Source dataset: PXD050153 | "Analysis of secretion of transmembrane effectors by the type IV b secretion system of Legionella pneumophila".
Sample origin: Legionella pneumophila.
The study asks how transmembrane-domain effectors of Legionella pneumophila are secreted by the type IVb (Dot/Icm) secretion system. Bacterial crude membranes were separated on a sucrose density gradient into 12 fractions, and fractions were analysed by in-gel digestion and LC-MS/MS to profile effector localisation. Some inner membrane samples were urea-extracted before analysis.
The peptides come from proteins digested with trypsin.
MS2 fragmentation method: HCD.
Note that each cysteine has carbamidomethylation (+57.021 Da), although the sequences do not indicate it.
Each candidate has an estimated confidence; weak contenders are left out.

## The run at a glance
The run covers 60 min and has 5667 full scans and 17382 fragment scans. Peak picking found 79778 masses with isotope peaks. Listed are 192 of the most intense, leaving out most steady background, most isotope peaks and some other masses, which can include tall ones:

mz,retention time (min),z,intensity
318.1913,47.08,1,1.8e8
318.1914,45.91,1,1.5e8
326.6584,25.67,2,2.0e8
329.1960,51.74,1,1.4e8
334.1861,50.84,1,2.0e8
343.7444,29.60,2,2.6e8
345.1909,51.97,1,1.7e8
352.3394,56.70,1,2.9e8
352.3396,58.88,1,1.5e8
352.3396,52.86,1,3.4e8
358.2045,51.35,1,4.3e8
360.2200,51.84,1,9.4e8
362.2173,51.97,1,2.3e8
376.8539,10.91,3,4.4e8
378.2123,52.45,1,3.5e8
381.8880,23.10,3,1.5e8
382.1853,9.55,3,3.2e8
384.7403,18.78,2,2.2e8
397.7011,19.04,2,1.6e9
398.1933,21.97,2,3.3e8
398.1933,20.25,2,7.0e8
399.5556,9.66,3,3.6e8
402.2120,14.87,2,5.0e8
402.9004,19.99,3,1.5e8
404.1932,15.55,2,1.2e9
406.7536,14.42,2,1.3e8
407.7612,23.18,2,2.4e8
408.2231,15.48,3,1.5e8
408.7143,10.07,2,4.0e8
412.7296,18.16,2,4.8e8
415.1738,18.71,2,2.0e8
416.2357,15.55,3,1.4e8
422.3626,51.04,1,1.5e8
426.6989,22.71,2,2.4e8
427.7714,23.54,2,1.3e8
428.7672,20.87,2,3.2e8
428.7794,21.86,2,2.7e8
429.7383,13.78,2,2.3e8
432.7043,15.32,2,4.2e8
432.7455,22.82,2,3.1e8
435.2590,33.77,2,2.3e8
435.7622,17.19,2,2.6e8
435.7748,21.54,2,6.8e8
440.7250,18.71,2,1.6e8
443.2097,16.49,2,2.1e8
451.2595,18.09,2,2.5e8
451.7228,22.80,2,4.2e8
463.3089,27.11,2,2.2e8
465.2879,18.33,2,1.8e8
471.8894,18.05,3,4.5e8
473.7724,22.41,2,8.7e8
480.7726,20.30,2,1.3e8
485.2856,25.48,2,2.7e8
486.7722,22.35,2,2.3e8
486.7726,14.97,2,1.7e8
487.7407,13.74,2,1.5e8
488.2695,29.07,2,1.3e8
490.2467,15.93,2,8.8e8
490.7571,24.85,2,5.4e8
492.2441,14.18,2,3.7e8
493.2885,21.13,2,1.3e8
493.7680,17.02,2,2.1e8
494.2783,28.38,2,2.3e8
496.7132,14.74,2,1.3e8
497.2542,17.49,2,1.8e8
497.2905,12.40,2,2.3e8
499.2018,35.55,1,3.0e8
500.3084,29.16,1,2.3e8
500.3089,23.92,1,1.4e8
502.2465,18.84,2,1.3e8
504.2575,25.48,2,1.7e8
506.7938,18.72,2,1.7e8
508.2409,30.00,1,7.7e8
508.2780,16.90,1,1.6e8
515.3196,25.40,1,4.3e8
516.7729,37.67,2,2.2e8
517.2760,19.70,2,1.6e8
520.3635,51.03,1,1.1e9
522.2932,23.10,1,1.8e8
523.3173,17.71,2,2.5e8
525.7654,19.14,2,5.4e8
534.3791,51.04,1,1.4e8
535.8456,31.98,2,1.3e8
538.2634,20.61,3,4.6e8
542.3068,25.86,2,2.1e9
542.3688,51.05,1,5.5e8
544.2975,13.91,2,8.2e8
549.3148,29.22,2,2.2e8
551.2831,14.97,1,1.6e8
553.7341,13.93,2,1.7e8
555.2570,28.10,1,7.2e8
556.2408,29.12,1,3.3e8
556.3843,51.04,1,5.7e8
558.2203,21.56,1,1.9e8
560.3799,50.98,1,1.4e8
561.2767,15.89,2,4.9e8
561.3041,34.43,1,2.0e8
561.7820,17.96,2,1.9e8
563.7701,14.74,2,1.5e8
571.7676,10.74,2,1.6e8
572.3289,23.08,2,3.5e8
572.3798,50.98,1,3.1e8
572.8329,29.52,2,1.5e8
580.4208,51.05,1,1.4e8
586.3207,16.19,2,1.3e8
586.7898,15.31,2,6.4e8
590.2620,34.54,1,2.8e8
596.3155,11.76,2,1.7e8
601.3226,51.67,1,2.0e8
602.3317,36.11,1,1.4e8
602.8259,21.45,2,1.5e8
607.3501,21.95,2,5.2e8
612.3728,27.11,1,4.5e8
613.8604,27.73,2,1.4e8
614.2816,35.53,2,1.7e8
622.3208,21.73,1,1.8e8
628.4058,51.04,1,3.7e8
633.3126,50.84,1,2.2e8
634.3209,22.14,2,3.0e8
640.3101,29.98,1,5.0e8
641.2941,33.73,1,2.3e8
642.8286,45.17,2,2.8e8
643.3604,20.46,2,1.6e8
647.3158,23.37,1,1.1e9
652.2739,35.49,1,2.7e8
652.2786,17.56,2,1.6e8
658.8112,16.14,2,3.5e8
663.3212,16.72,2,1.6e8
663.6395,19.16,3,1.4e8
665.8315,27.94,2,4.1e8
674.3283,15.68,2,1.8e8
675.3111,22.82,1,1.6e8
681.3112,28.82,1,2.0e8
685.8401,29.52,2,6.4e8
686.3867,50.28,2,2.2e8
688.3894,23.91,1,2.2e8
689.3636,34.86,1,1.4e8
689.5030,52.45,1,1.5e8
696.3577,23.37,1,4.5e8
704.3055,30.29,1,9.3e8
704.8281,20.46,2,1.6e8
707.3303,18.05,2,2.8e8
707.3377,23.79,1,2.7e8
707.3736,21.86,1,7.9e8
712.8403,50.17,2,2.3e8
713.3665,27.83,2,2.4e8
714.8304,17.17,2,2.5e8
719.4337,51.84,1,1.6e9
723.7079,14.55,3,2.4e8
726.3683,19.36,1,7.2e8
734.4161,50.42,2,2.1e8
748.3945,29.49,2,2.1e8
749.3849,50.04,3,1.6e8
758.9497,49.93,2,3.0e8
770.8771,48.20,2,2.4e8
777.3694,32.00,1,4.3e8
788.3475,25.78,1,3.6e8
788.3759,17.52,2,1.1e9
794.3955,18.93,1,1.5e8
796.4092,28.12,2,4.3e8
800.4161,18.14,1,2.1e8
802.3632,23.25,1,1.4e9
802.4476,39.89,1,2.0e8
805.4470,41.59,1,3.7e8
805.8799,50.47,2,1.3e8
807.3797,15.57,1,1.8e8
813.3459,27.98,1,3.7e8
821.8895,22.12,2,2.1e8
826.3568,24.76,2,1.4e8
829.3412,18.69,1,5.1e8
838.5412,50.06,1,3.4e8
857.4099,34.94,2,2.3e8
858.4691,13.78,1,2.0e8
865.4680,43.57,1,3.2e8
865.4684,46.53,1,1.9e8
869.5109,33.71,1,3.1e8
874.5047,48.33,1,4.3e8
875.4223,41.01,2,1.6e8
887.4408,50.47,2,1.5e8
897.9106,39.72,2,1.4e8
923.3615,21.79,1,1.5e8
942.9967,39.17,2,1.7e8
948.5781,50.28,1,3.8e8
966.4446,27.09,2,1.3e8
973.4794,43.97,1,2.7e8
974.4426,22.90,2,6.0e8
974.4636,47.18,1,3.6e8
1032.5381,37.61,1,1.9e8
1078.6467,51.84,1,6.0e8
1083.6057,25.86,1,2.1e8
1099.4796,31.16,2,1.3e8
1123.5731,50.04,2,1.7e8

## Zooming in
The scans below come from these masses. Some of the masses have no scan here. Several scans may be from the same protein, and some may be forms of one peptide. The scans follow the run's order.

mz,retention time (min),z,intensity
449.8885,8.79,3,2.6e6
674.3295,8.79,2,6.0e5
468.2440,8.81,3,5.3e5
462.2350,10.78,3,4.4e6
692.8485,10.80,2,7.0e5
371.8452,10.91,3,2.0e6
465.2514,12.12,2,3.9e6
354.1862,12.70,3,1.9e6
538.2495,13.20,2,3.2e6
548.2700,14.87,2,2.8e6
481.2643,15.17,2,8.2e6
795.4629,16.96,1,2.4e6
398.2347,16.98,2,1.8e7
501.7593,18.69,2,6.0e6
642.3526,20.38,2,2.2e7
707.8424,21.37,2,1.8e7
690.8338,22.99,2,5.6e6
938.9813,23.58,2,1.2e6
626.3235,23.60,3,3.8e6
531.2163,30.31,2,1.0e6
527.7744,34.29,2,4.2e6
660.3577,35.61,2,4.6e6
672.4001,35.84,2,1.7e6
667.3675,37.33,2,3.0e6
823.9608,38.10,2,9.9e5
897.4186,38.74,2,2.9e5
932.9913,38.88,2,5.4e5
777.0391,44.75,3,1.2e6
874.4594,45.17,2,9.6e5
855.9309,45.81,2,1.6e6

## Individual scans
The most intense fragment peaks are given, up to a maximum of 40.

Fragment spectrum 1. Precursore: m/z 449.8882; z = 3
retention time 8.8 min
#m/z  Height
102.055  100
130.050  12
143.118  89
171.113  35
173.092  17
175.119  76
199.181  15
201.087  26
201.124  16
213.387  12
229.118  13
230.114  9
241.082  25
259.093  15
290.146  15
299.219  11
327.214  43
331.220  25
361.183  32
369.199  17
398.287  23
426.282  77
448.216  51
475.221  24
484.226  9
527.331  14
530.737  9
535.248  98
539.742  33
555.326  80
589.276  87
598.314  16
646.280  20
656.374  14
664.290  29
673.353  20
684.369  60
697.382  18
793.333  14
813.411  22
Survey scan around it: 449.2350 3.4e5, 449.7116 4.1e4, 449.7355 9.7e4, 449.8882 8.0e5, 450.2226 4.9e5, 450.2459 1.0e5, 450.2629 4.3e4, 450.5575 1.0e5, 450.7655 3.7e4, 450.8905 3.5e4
Shortlist:
  RAVVEEESSADR	confident
From: 30S ribosomal protein S1 (rpsA, A0A0C9PEH3)
Explained peaks:
102.055 Imm-E
143.118 int AV-CO
171.113 int AV
175.119 y1
201.124 int VE-CO
229.118 int VE
241.082 int EE-H2O
259.093 int EE
290.146 y2
299.219 a3
327.214 b3
361.183 y3
398.287 a4
426.282 b4
448.216 y4
527.331 a5
535.248 y5
555.326 b5
646.280 y6-H2O
656.374 a6
664.290 y6
684.369 b6
793.333 y7
813.411 b7

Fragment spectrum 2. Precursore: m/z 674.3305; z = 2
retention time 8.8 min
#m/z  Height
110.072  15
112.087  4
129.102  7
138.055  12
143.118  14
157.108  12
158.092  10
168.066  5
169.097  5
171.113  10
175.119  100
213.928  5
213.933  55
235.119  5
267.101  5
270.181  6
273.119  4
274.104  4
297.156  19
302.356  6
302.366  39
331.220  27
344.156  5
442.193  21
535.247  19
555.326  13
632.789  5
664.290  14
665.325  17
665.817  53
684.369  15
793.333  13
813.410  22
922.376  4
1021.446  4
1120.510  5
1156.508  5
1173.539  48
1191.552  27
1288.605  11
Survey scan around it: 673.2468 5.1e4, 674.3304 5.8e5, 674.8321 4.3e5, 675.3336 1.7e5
Same neutral mass as scan 1, in a different charge state and at about the same time. The peaks in common include that scan's b5, b6, b7, y1, y5, y6 and y7.
Shortlist:
  RAVVEEESSADR	confident
From: 30S ribosomal protein S1 (rpsA, A0A0C9PEH3)
Explained peaks:
112.087 Imm-R-NH3
143.118 int AV-CO
157.108 y1-H2O
158.092 y1-NH3
171.113 int AV
175.119 y1
270.181 int AVV
273.119 y2-NH3
274.104 int SAD
344.156 y3-NH3
535.247 y5
555.326 b5
664.290 y6
665.325 precursor-H2O 2+
665.817 precursor-NH3 2+
684.369 b6
793.333 y7
813.410 b7
922.376 y8
1021.446 y9
1120.510 y10
1156.508 b11-NH3
1173.539 b11
1191.552 y11

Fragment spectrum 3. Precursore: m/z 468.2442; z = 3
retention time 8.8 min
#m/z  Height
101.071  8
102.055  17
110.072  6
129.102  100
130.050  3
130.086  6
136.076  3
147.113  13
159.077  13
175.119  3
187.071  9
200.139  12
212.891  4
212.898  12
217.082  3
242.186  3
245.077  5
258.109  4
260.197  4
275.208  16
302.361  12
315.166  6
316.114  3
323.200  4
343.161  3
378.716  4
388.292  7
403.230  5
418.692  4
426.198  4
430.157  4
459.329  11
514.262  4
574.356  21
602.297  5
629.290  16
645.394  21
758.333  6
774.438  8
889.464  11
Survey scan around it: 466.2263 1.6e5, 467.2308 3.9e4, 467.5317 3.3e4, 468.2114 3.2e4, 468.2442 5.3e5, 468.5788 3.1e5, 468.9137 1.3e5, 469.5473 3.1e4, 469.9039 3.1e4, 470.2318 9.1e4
Shortlist:
  AKDAQDEADAIKK	confident
From: 30S ribosomal protein S1 (rpsA, A0A0C9PEH3)
Explained peaks:
101.071 Imm-Q
102.055 Imm-E
129.102 y1-H2O
130.086 y1-NH3
147.113 y1
159.077 int DA-CO
187.071 int DA
200.139 b2
217.082 int DE-CO
242.186 int IK
245.077 int DE
258.109 int ADA
275.208 y2
315.166 b3
316.114 int DEA
323.200 y6 2+
378.716 y7-H2O 2+
388.292 y3
430.157 int DAQD
459.329 y4
514.262 b5
574.356 y5
602.297 y11 2+
629.290 b6
645.394 y6
758.333 b7
774.438 y7
889.464 y8

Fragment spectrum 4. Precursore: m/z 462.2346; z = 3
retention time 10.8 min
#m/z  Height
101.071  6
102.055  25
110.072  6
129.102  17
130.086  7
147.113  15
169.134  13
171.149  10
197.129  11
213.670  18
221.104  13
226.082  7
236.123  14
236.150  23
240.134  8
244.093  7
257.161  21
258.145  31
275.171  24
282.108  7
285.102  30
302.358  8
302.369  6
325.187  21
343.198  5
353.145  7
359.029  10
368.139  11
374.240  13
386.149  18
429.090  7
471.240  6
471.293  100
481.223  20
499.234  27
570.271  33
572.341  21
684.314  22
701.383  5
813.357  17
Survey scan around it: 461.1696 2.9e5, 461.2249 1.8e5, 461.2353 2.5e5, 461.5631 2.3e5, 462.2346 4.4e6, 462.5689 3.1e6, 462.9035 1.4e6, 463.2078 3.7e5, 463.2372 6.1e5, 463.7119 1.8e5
Shortlist:
  M[Oxidation]HTIANETPVQK	confident
From: Nitric oxide reductase subunit B (JBJ86_10705, A0AAN5PI23)
Explained peaks:
101.071 Imm-Q
102.055 Imm-E
110.072 Imm-H
129.102 y1-H2O
130.086 y1-NH3
147.113 y1
169.134 int PV-CO
197.129 int PV
221.104 b2-CH4SO
226.082 int NE-H2O
236.150 y4 2+
244.093 int NE
257.161 y2-H2O
258.145 y2-NH3
275.171 y2
285.102 b2
325.187 int PVQ
368.139 b3-H2O
374.240 y3
386.149 b3
471.240 a4
471.293 y4
481.223 b4-H2O
499.234 b4
570.271 b5
572.341 y5
684.314 b6
701.383 y6
813.357 b7

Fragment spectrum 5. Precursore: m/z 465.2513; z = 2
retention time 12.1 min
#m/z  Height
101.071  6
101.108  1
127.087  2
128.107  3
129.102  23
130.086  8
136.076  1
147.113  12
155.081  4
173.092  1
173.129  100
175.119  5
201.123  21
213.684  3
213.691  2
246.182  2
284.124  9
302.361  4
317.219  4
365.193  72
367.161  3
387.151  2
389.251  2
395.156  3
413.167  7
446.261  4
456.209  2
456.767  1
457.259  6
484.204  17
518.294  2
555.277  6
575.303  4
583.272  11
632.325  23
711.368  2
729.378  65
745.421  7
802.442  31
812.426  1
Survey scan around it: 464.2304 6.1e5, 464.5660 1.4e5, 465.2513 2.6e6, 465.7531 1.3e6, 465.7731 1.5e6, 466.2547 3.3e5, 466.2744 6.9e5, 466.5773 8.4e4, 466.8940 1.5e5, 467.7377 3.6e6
Shortlist:
  TVPGEEAVK	confident
From: 30S ribosomal protein S1 (rpsA, A0A0C9PEH3)
Explained peaks:
101.108 Imm-K
127.087 int PG-CO
129.102 y1-H2O
130.086 y1-NH3
147.113 y1
155.081 int PG
173.129 a2
201.123 b2
246.182 y2
284.124 int PGE
317.219 y3
365.193 y7 2+
387.151 int GEEA
413.167 int PGEE
446.261 y4
484.204 int PGEEA
575.303 y5
583.272 int PGEEAV
632.325 y6
711.368 y7-H2O
729.378 y7

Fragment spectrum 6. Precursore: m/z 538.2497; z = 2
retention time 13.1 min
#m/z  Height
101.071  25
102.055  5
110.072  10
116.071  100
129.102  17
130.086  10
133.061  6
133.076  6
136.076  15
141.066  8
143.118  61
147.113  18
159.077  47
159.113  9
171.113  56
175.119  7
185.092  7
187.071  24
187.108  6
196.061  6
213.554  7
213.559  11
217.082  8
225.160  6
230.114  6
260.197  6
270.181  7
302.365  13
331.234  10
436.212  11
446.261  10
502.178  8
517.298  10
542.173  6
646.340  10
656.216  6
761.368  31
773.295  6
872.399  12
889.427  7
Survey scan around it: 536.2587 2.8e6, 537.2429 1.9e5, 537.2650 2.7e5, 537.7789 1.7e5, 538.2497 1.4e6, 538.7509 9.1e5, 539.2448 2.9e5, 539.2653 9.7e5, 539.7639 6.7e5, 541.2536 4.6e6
Shortlist:
  DAQDEADAIK	confident
From: 30S ribosomal protein S1 (rpsA, A0A0C9PEH3)
Explained peaks:
101.071 Imm-Q
102.055 Imm-E
129.102 y1-H2O
130.086 y1-NH3
147.113 y1
159.077 a2
187.071 b2
260.197 y2
331.234 y3
436.212 y8-H2O 2+
446.261 y4
517.298 y5
542.173 b5-NH3
646.340 y6
761.368 y7
872.399 y8-NH3
889.427 y8

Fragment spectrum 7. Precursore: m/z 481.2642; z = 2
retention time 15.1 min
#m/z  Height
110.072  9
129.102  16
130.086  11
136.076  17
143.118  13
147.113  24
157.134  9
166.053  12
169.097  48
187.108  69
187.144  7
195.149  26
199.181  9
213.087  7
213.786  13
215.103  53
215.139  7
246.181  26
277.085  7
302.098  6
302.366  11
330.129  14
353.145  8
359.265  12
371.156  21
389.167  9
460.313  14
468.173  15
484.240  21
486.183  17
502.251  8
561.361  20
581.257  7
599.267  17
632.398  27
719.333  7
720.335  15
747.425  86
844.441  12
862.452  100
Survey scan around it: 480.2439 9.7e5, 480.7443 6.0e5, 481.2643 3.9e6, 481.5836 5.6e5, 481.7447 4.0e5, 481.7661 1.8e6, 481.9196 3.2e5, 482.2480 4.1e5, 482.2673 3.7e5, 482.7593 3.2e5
Shortlist:
  VDDATTIVK	confident
From: 30S ribosomal protein S1 (rpsA, A0A0C9PEH3)
Explained peaks:
129.102 y1-H2O
130.086 y1-NH3
147.113 y1
187.108 a2
187.144 int TI-CO
215.103 b2
215.139 int TI
246.181 y2
302.098 int DDA
330.129 b3
359.265 y3
389.167 int DATT
460.313 y4
561.361 y5
632.398 y6
747.425 y7
844.441 y8-H2O
862.452 y8

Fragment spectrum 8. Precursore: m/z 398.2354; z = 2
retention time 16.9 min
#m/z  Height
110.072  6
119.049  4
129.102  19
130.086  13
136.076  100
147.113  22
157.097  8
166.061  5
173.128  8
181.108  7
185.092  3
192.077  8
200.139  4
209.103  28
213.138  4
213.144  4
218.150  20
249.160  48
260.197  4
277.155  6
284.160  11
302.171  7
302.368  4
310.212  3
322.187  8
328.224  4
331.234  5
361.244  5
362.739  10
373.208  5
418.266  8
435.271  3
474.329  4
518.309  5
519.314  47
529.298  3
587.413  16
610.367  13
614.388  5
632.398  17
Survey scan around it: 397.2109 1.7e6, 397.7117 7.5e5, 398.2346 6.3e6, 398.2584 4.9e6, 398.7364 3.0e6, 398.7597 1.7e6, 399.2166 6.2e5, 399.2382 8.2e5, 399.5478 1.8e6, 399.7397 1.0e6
Shortlist:
  YLTSIAK	confident
From: Tetratricopeptide repeat domain 8 (lpg0765, Q5ZXG6)
Explained peaks:
129.102 y1-H2O
130.086 y1-NH3
136.076 Imm-Y
147.113 y1
200.139 y2-H2O
218.150 y2
249.160 a2
277.155 b2
284.160 int LTS-H2O
302.171 int LTS
331.234 y3
373.208 int TSIA
418.266 y4
519.314 y5
614.388 y6-H2O
632.398 y6
Another precursor seems to contribute: AHLITLK/2 at m/z 398.26, with b2 209.103, y2 260.197, b3 322.187, y3 361.244, b4 435.271, y4 474.329, y5 587.413

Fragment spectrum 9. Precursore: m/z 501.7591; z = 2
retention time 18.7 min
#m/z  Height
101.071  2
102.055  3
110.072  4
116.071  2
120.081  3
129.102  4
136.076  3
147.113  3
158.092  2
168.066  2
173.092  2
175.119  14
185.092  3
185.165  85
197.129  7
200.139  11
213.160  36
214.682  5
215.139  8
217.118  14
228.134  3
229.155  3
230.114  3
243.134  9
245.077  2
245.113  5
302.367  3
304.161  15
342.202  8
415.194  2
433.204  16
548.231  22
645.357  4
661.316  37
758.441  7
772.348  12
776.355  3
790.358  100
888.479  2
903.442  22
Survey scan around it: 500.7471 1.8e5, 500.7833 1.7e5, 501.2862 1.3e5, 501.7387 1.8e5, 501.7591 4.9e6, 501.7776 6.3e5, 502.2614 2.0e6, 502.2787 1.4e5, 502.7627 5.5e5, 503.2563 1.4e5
Shortlist:
  VLEIDEER	confident
From: 30S ribosomal protein S1 (rpsA, A0A0C9PEH3)
Explained peaks:
102.055 Imm-E
158.092 y1-NH3
175.119 y1
185.165 a2
213.160 b2
215.139 int LE-CO
243.134 int LE
245.077 int DE
304.161 y2
342.202 b3
415.194 y3-H2O
433.204 y3
548.231 y4
661.316 y5
772.348 y6-H2O
790.358 y6
903.442 y7

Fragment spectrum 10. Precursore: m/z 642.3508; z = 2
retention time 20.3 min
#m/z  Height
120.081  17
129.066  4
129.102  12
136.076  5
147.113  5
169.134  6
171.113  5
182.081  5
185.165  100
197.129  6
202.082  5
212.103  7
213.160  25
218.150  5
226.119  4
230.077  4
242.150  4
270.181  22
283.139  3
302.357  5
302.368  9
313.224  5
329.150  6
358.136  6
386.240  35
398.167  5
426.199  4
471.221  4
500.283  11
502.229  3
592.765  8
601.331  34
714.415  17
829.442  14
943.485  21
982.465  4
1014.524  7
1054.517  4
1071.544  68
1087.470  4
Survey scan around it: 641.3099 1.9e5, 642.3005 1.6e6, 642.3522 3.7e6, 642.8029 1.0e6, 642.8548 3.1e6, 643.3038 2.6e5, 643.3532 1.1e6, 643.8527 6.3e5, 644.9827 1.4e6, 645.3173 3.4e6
Shortlist:
  VIGANDITNPAAK	confident
From: NAD(P) transhydrogenase subunit beta (pntB, Q5ZX58)
Explained peaks:
129.066 int GA
129.102 y1-H2O
147.113 y1
171.113 int IG
185.165 a2
202.082 int ND-CO
212.103 int NP
213.160 b2
218.150 y2
230.077 int ND
242.150 int IGA
270.181 b3
283.139 int NPA
358.136 int GAND
386.240 y4
500.283 y5
601.331 y6
714.415 y7
829.442 y8
943.485 y9
1014.524 y10
1054.517 y11-NH3
1071.544 y11

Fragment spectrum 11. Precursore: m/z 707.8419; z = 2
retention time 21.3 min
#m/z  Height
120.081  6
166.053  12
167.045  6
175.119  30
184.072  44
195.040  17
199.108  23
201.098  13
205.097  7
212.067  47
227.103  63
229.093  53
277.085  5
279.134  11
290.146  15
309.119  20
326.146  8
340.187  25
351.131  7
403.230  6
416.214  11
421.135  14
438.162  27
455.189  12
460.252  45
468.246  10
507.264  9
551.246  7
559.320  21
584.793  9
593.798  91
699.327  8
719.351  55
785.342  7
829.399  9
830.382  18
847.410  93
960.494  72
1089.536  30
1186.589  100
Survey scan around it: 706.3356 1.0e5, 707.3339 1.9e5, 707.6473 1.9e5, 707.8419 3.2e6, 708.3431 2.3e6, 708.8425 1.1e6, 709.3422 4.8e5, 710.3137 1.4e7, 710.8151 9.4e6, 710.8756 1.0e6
Shortlist:
  NNPEIQCVGIDR	confident
From: Tetratricopeptide repeat domain 8 (lpg0765, Q5ZXG6)
Explained peaks:
175.119 y1
199.108 int PE-CO
201.098 a2
212.067 b2-NH3
227.103 int PE
229.093 b2
290.146 y2
309.119 b3-NH3
326.146 b3
340.187 int PEI
403.230 y3
438.162 b4-NH3
455.189 b4
460.252 y4
468.246 int PEIQ
551.246 b5-NH3
559.320 y5
584.793 y10-H2O 2+
593.798 y10 2+
699.327 precursor-NH3 2+
719.351 y6
829.399 y7-H2O
830.382 y7-NH3
847.410 y7
960.494 y8
1089.536 y9
1186.589 y10

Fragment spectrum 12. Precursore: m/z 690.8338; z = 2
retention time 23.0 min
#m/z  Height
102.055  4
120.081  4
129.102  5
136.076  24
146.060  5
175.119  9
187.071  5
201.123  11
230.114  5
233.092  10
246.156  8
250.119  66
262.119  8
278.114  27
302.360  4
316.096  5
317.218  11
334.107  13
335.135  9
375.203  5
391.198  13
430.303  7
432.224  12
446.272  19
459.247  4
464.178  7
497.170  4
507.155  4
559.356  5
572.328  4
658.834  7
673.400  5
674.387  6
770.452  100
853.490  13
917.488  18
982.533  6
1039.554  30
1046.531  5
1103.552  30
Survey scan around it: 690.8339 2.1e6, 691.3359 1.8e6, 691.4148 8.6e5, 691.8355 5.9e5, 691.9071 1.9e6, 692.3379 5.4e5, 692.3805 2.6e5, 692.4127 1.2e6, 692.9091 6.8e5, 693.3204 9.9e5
Shortlist:
  NYGEM[Oxidation]PNISIAR	confident
From: Tetratricopeptide repeat domain 8 (lpg0765, Q5ZXG6)
Explained peaks:
102.055 Imm-E
136.076 Imm-Y
175.119 y1
187.071 int GE
201.123 int IS
246.156 y2
250.119 a2
278.114 b2
316.096 int GEM[Oxidation]-H2O
334.107 int GEM[Oxidation]
335.135 b3
446.272 y4
459.247 y8 2+
464.178 b4
497.170 int YGEM[Oxidation]
559.356 y5
658.834 precursor-CH4SO 2+
673.400 y6
770.452 y7
853.490 y8-CH4SO
917.488 y8
982.533 y9-CH4SO
1039.554 y10-CH4SO
1046.531 y9
1103.552 y10

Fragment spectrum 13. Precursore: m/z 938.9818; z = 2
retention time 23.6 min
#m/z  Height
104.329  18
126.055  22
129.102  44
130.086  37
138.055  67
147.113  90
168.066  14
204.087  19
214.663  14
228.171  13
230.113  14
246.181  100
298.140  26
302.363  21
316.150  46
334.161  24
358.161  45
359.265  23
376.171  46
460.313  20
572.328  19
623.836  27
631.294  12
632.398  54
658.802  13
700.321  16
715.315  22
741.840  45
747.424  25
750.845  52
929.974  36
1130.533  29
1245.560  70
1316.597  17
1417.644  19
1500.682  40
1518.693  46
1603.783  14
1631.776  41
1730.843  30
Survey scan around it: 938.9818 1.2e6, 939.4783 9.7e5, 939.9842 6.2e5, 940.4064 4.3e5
Against scan 7, the neutral mass is about 915.44 Da heavier. Shared peaks include that scan's y1, y2, y3, y4, y6 and y7. Moved by the same mass: scan 7's b2 to 1130.533 (b10 here), b3 to 1245.560 (b11 here).
Shortlist:
  VSELSDERVDDATTIVK	confident
From: 30S ribosomal protein S1 (rpsA, A0A0C9PEH3)
Explained peaks:
129.102 y1-H2O
130.086 y1-NH3
147.113 y1
228.171 y2-H2O
246.181 y2
298.140 b3-H2O
316.150 b3
359.265 y3
460.313 y4
623.836 y11 2+
631.294 b6
632.398 y6
658.802 b12 2+
700.321 b13-H2O 2+
747.424 y7
750.845 b14-H2O 2+
929.974 precursor-H2O 2+
1130.533 b10
1245.560 b11
1316.597 b12
1417.644 b13
1500.682 b14-H2O
1518.693 b14
1603.783 a15
1631.776 b15
1730.843 b16

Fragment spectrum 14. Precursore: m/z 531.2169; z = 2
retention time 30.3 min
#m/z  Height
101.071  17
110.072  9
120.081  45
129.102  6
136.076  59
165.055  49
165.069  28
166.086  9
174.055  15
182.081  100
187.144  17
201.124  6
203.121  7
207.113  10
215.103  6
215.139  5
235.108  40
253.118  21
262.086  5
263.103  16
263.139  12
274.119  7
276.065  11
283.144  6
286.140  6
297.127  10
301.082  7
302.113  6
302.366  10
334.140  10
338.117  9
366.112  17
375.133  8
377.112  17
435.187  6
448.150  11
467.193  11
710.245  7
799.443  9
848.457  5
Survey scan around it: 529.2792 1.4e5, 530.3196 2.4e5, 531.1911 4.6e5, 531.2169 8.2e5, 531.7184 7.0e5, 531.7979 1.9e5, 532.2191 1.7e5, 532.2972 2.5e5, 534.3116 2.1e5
Shortlist:
  DFATCDVAY	confident
From: NAD(P) transhydrogenase subunit beta (pntB, Q5ZX58)
Explained peaks:
120.081 Imm-F
136.076 Imm-Y
182.081 y1
215.103 int DV
235.108 a2
253.118 y2
262.086 int TC
263.103 b2
276.065 int CD
286.140 int DVA
334.140 b3
375.133 int CDV
377.112 int TCD
435.187 b4
448.150 int ATCD
710.245 b6

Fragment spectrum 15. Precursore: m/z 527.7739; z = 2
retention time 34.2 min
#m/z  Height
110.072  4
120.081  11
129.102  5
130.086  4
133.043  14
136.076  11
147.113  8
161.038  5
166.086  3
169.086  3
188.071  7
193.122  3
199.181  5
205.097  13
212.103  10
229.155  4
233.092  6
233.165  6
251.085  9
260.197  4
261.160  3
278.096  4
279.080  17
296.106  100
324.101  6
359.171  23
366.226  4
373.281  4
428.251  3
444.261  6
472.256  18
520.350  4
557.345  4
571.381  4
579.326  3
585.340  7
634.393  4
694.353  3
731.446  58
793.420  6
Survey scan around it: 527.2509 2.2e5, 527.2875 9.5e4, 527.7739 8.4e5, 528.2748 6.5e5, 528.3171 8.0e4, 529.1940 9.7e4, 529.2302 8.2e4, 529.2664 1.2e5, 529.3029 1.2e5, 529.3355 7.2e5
Shortlist:
  CYPNFLLK	confident
From: Tetratricopeptide repeat domain 8 (lpg0765, Q5ZXG6)
Explained peaks:
120.081 Imm-F
129.102 y1-H2O
130.086 y1-NH3
133.043 a1
136.076 Imm-Y
147.113 y1
212.103 int PN
233.165 int FL-CO
260.197 y2
261.160 int FL
296.106 a2
324.101 b2
359.171 int PNF
366.226 y6 2+
373.281 y3
472.256 int PNFL
520.350 y4
585.340 int PNFLL
634.393 y5
731.446 y6

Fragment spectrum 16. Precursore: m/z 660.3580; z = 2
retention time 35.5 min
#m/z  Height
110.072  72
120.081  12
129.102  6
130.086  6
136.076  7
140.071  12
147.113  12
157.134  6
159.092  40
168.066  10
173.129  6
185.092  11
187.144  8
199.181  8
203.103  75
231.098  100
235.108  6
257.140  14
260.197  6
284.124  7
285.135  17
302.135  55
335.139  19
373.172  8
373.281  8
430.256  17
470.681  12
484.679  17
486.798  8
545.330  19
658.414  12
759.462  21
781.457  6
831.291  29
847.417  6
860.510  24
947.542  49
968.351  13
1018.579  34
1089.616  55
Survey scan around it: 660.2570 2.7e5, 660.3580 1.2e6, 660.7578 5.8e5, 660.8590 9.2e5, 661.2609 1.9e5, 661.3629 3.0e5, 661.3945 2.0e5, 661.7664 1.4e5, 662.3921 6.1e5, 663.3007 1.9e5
Shortlist:
  TEAASTTLGDLLK	confident
From: 30S ribosomal protein S1 (rpsA, A0A0C9PEH3)
Explained peaks:
129.102 y1-H2O
130.086 y1-NH3
147.113 y1
203.103 a2
231.098 b2
260.197 y2
284.124 b3-H2O
302.135 b3
373.172 b4
373.281 y3
545.330 y5
658.414 y6
759.462 y7
860.510 y8
947.542 y9
1018.579 y10
1089.616 y11

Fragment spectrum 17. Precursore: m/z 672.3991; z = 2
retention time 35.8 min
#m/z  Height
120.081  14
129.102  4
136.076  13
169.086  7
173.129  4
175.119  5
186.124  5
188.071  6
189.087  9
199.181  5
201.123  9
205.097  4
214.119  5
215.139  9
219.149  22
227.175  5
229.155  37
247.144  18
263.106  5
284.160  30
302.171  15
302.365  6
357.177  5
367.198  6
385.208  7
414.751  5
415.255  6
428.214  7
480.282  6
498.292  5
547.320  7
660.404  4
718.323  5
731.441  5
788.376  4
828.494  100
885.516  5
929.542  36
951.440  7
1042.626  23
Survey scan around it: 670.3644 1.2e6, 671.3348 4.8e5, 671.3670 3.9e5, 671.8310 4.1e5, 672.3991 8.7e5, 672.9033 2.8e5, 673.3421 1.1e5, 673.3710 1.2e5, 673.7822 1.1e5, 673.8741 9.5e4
Shortlist:
  TSILTPAIATSIR	likely
  TSILTPALATSIR	unlikely
From: Nitric oxide reductase subunit B (JBJ86_10705, A0AAN5PI23)
Explained peaks, taking the likeliest candidate:
173.129 int SI-CO
175.119 y1
189.087 b2
199.181 int IL-CO
201.123 int SI
215.139 int LT
227.175 int IL
284.160 b3-H2O
302.171 b3
414.751 y8 2+
415.255 b4
498.292 b5-H2O
547.320 y5
660.404 y6
731.441 y7
828.494 y8
929.542 y9
1042.626 y10

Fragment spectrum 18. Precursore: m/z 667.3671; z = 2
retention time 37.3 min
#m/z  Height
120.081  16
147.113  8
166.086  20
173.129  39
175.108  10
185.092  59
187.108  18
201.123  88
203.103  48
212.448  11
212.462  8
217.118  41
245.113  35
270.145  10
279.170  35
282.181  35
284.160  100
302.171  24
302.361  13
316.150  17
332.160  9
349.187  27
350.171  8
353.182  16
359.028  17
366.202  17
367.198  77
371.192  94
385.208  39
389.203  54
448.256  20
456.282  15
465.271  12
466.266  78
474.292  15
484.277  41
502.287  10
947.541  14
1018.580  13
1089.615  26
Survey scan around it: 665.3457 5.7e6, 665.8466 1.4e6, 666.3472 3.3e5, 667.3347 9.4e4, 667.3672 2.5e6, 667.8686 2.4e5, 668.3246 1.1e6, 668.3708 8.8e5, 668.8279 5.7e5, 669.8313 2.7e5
Shortlist:
  TE[Methyl]AASTTLGDLLK	possible
From: 30S ribosomal protein S1 (rpsA, A0A0C9PEH3), if the peptide is right
Explained peaks:
147.113 y1
217.118 a2
245.113 b2
316.150 b3
465.271 y9-H2O 2+
947.541 y9
1018.580 y10
1089.615 y11

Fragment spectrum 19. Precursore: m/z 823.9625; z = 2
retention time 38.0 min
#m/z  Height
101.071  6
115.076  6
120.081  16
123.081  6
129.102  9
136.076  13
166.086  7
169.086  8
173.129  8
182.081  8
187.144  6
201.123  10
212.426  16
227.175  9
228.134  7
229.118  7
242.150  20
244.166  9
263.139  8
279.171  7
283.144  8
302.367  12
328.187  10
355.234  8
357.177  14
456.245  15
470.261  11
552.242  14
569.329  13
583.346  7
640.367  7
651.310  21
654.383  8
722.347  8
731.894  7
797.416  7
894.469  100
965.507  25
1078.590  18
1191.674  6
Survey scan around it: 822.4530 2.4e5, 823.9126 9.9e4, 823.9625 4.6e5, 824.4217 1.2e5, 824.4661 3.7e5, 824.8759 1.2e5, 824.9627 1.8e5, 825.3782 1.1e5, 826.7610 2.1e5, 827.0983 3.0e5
Shortlist:
  VDLQILAPPGANDVPK	probable
From: Sugar ABC transporter substrate-binding protein (C3928_01605, A0A2S6F7R0)
Explained peaks:
101.071 Imm-Q
129.102 y1-H2O
201.123 int DL-CO
227.175 int IL
229.118 int DL
242.150 int LQ
244.166 y2
328.187 b3
355.234 int LQI
357.177 int DLQ
456.245 b4
470.261 int DLQI
552.242 int PPGAND
569.329 b5
797.416 y8
894.469 y9
965.507 y10
1078.590 y11
1191.674 y12

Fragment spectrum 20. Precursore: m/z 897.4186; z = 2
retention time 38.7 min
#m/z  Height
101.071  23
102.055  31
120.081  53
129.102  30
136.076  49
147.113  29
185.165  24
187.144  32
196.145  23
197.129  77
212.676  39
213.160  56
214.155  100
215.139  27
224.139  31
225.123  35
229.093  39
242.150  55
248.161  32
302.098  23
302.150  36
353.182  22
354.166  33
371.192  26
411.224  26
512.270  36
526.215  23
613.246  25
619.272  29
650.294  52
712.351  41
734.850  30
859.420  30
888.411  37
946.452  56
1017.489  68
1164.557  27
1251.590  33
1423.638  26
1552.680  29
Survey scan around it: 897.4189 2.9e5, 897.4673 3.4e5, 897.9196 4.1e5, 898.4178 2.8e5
Shortlist:
  QLEGDSFASFAETYTK	confident
From: 30S ribosomal protein S1 (rpsA, A0A0C9PEH3)
Explained peaks:
101.071 a1
102.055 Imm-E
120.081 Imm-F
129.102 y1-H2O
136.076 Imm-Y
147.113 y1
214.155 a2
224.139 b2-H2O
225.123 b2-NH3
242.150 b2
248.161 y2
302.098 int EGD
353.182 b3-H2O
354.166 b3-NH3
371.192 b3
411.224 y3
512.270 y4
526.215 b5-NH3
613.246 b6-NH3
712.351 y6
859.420 y7
888.411 precursor-H2O 2+
946.452 y8
1017.489 y9
1164.557 y10
1251.590 y11
1423.638 y13
1552.680 y14

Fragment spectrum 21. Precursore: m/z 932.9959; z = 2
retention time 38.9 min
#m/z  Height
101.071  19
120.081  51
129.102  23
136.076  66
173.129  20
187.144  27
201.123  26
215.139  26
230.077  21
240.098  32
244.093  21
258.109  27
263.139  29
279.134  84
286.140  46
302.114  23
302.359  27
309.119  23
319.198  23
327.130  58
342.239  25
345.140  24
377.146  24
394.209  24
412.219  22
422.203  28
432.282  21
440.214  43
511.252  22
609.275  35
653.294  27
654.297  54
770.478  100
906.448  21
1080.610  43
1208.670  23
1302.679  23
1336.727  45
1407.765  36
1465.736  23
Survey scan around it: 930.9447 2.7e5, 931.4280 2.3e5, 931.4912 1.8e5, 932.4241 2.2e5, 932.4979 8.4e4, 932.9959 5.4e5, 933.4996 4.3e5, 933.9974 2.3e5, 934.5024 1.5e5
Shortlist:
  EQSIAGAQFYPGAIITAK	confident
From: 30S ribosomal protein S1 (rpsA, A0A0C9PEH3)
Explained peaks:
101.071 Imm-Q
120.081 Imm-F
129.102 y1-H2O
136.076 Imm-Y
187.144 int IT-CO
201.123 y2-NH3
215.139 int IT
240.098 b2-H2O
258.109 b2
319.198 y3
327.130 b3-H2O
345.140 b3
432.282 y4
440.214 b4-H2O
511.252 b5-H2O
770.478 y8
1080.610 y10
1208.670 y11
1336.727 y13
1407.765 y14

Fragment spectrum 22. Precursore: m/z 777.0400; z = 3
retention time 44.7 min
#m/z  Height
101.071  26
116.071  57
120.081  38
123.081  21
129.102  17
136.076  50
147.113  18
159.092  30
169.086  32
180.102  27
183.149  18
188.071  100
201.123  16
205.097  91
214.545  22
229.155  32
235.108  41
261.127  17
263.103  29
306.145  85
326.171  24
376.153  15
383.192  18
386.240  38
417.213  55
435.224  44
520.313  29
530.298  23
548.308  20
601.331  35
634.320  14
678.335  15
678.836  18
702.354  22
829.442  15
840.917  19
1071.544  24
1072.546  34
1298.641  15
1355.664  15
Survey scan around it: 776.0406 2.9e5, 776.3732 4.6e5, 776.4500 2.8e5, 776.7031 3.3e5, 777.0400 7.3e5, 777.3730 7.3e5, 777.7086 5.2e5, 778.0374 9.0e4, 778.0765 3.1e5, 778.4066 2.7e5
Shortlist:
  DFATCDVAYVIGANDITNPAAK with an M+3 precursor	likely
  DFATCDVAYVIGAN[Deamidated]DITNPAAK with an M+2 precursor	unlikely
From: NAD(P) transhydrogenase subunit beta (pntB, Q5ZX58)
Explained peaks, taking the likeliest candidate:
120.081 Imm-F
129.102 y1-H2O
136.076 Imm-Y
147.113 y1
201.123 y2-NH3
235.108 a2
263.103 b2
306.145 a3
386.240 y4
601.331 y6
829.442 y8
1071.544 y11
1072.546 y11 13C

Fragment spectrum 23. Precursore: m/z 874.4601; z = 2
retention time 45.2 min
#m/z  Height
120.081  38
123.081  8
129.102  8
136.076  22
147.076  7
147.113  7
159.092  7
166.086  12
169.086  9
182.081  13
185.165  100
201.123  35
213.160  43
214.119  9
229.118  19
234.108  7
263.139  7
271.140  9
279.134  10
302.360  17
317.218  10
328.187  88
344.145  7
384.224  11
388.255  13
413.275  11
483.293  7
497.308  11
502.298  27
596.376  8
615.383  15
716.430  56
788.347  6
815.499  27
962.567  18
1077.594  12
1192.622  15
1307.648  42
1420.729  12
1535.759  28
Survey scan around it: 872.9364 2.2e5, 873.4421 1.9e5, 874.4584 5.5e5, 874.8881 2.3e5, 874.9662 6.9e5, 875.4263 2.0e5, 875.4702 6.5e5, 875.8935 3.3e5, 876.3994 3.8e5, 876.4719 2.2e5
Shortlist:
  VIDIDDDFVTLNAGLK	confident
From: 30S ribosomal protein S1 (rpsA, A0A0C9PEH3)
Explained peaks:
120.081 Imm-F
129.102 y1-H2O
147.113 y1
185.165 a2
201.123 int VT
213.160 b2
229.118 int ID
317.218 y3
328.187 b3
344.145 int DID
388.255 y4
502.298 y5
615.383 y6
716.430 y7
815.499 y8
962.567 y9
1077.594 y10
1192.622 y11
1307.648 y12
1420.729 y13
1535.759 y14

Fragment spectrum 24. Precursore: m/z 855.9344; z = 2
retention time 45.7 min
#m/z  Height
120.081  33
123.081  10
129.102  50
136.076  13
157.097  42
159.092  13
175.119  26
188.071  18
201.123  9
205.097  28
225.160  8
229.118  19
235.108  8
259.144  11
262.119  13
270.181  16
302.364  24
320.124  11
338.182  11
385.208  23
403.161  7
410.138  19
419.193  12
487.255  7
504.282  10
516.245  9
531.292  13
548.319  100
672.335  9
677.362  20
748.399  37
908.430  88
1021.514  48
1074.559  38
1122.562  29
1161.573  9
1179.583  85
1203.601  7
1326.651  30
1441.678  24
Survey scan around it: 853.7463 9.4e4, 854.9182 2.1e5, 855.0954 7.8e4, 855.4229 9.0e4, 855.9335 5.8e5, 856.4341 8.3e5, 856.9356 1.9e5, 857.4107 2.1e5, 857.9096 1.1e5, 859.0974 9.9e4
Shortlist:
  GVLDFGTLCAEPLYR	confident
From: Tetratricopeptide repeat domain 8 (lpg0765, Q5ZXG6)
Explained peaks:
120.081 Imm-F
129.102 a2
136.076 Imm-Y
157.097 b2
175.119 y1
201.123 int LD-CO
205.097 int FG
229.118 int LD
270.181 b3
320.124 int DFG
338.182 y2
385.208 b4
531.292 y4-NH3
548.319 y4
672.335 b7-H2O
677.362 y5
748.399 y6
908.430 y7
1021.514 y8
1122.562 y9
1161.573 y10-H2O
1179.583 y10
1326.651 y11
1441.678 y12

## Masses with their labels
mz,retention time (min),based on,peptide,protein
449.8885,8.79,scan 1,RAVVEEESSADR,rpsA
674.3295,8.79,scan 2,RAVVEEESSADR,rpsA
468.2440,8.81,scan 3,AKDAQDEADAIKK,rpsA
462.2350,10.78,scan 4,M[Oxidation]HTIANETPVQK,Nitric oxide reductase subunit B (A0AAN5PI23)
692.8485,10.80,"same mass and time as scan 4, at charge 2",M[Oxidation]HTIANETPVQK,Nitric oxide reductase subunit B (A0AAN5PI23)
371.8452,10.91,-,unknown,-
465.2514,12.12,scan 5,TVPGEEAVK,rpsA
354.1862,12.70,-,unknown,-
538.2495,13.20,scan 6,DAQDEADAIK,rpsA
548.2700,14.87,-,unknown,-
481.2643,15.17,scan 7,VDDATTIVK,rpsA
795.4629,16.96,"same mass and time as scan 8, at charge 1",YLTSIAK,Tetratricopeptide repeat domain 8 (Q5ZXG6)
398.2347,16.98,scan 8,YLTSIAK,Tetratricopeptide repeat domain 8 (Q5ZXG6)
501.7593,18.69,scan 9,VLEIDEER,rpsA
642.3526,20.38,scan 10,VIGANDITNPAAK,pntB
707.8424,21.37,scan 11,NNPEIQCVGIDR,Tetratricopeptide repeat domain 8 (Q5ZXG6)
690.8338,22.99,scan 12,NYGEM[Oxidation]PNISIAR,Tetratricopeptide repeat domain 8 (Q5ZXG6)
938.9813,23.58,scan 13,VSELSDERVDDATTIVK,rpsA
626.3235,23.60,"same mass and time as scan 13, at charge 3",VSELSDERVDDATTIVK,rpsA
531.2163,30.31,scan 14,DFATCDVAY,pntB
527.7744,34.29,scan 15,CYPNFLLK,Tetratricopeptide repeat domain 8 (Q5ZXG6)
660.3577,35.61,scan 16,TEAASTTLGDLLK,rpsA
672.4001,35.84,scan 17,TSILTPAIATSIR (I or L uncertain),Nitric oxide reductase subunit B (A0AAN5PI23)
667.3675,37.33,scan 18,TE[Methyl]AASTTLGDLLK (only a guess),"rpsA, if the peptide is right"
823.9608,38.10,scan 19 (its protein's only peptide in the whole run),VDLQILAPPGANDVPK,Sugar ABC transporter substrate-binding protein (A0A2S6F7R0) (rests on one peptide)
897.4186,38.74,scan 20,QLEGDSFASFAETYTK,rpsA
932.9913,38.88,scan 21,EQSIAGAQFYPGAIITAK,rpsA
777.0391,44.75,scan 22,DFATCDVAYVIGANDITNPAAK with an M+3 precursor (uncertain),pntB
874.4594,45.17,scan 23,VIDIDDDFVTLNAGLK,rpsA
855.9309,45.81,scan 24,GVLDFGTLCAEPLYR,Tetratricopeptide repeat domain 8 (Q5ZXG6)

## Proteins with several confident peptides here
- Scans 1, 2, 3, 5, 6, 7, 9, 13, 16, 20, 21 and 23: 11 peptides of 30S ribosomal protein S1 (rpsA, A0A0C9PEH3). These scans cover residues 10-43, 171-182, 332-339, 399-407, 435-450, 480-496, 521-533 and 537-549 of its 558 residues. Scan 18 may belong here too.
- Scans 4 and 17: 2 peptides of Nitric oxide reductase subunit B (JBJ86_10705, A0AAN5PI23). These scans cover residues 23-34 and 174-186 of its 802 residues.
- Scans 8, 11, 12, 15 and 24: 5 peptides of Tetratricopeptide repeat domain 8 (lpg0765, Q5ZXG6). These scans cover residues 401-407, 415-429, 433-444, 494-501 and 531-542 of its 598 residues.
- Scans 10, 14 and 22: 3 peptides of NAD(P) transhydrogenase subunit beta (pntB, Q5ZX58). These scans cover residues 386-407 of its 473 residues.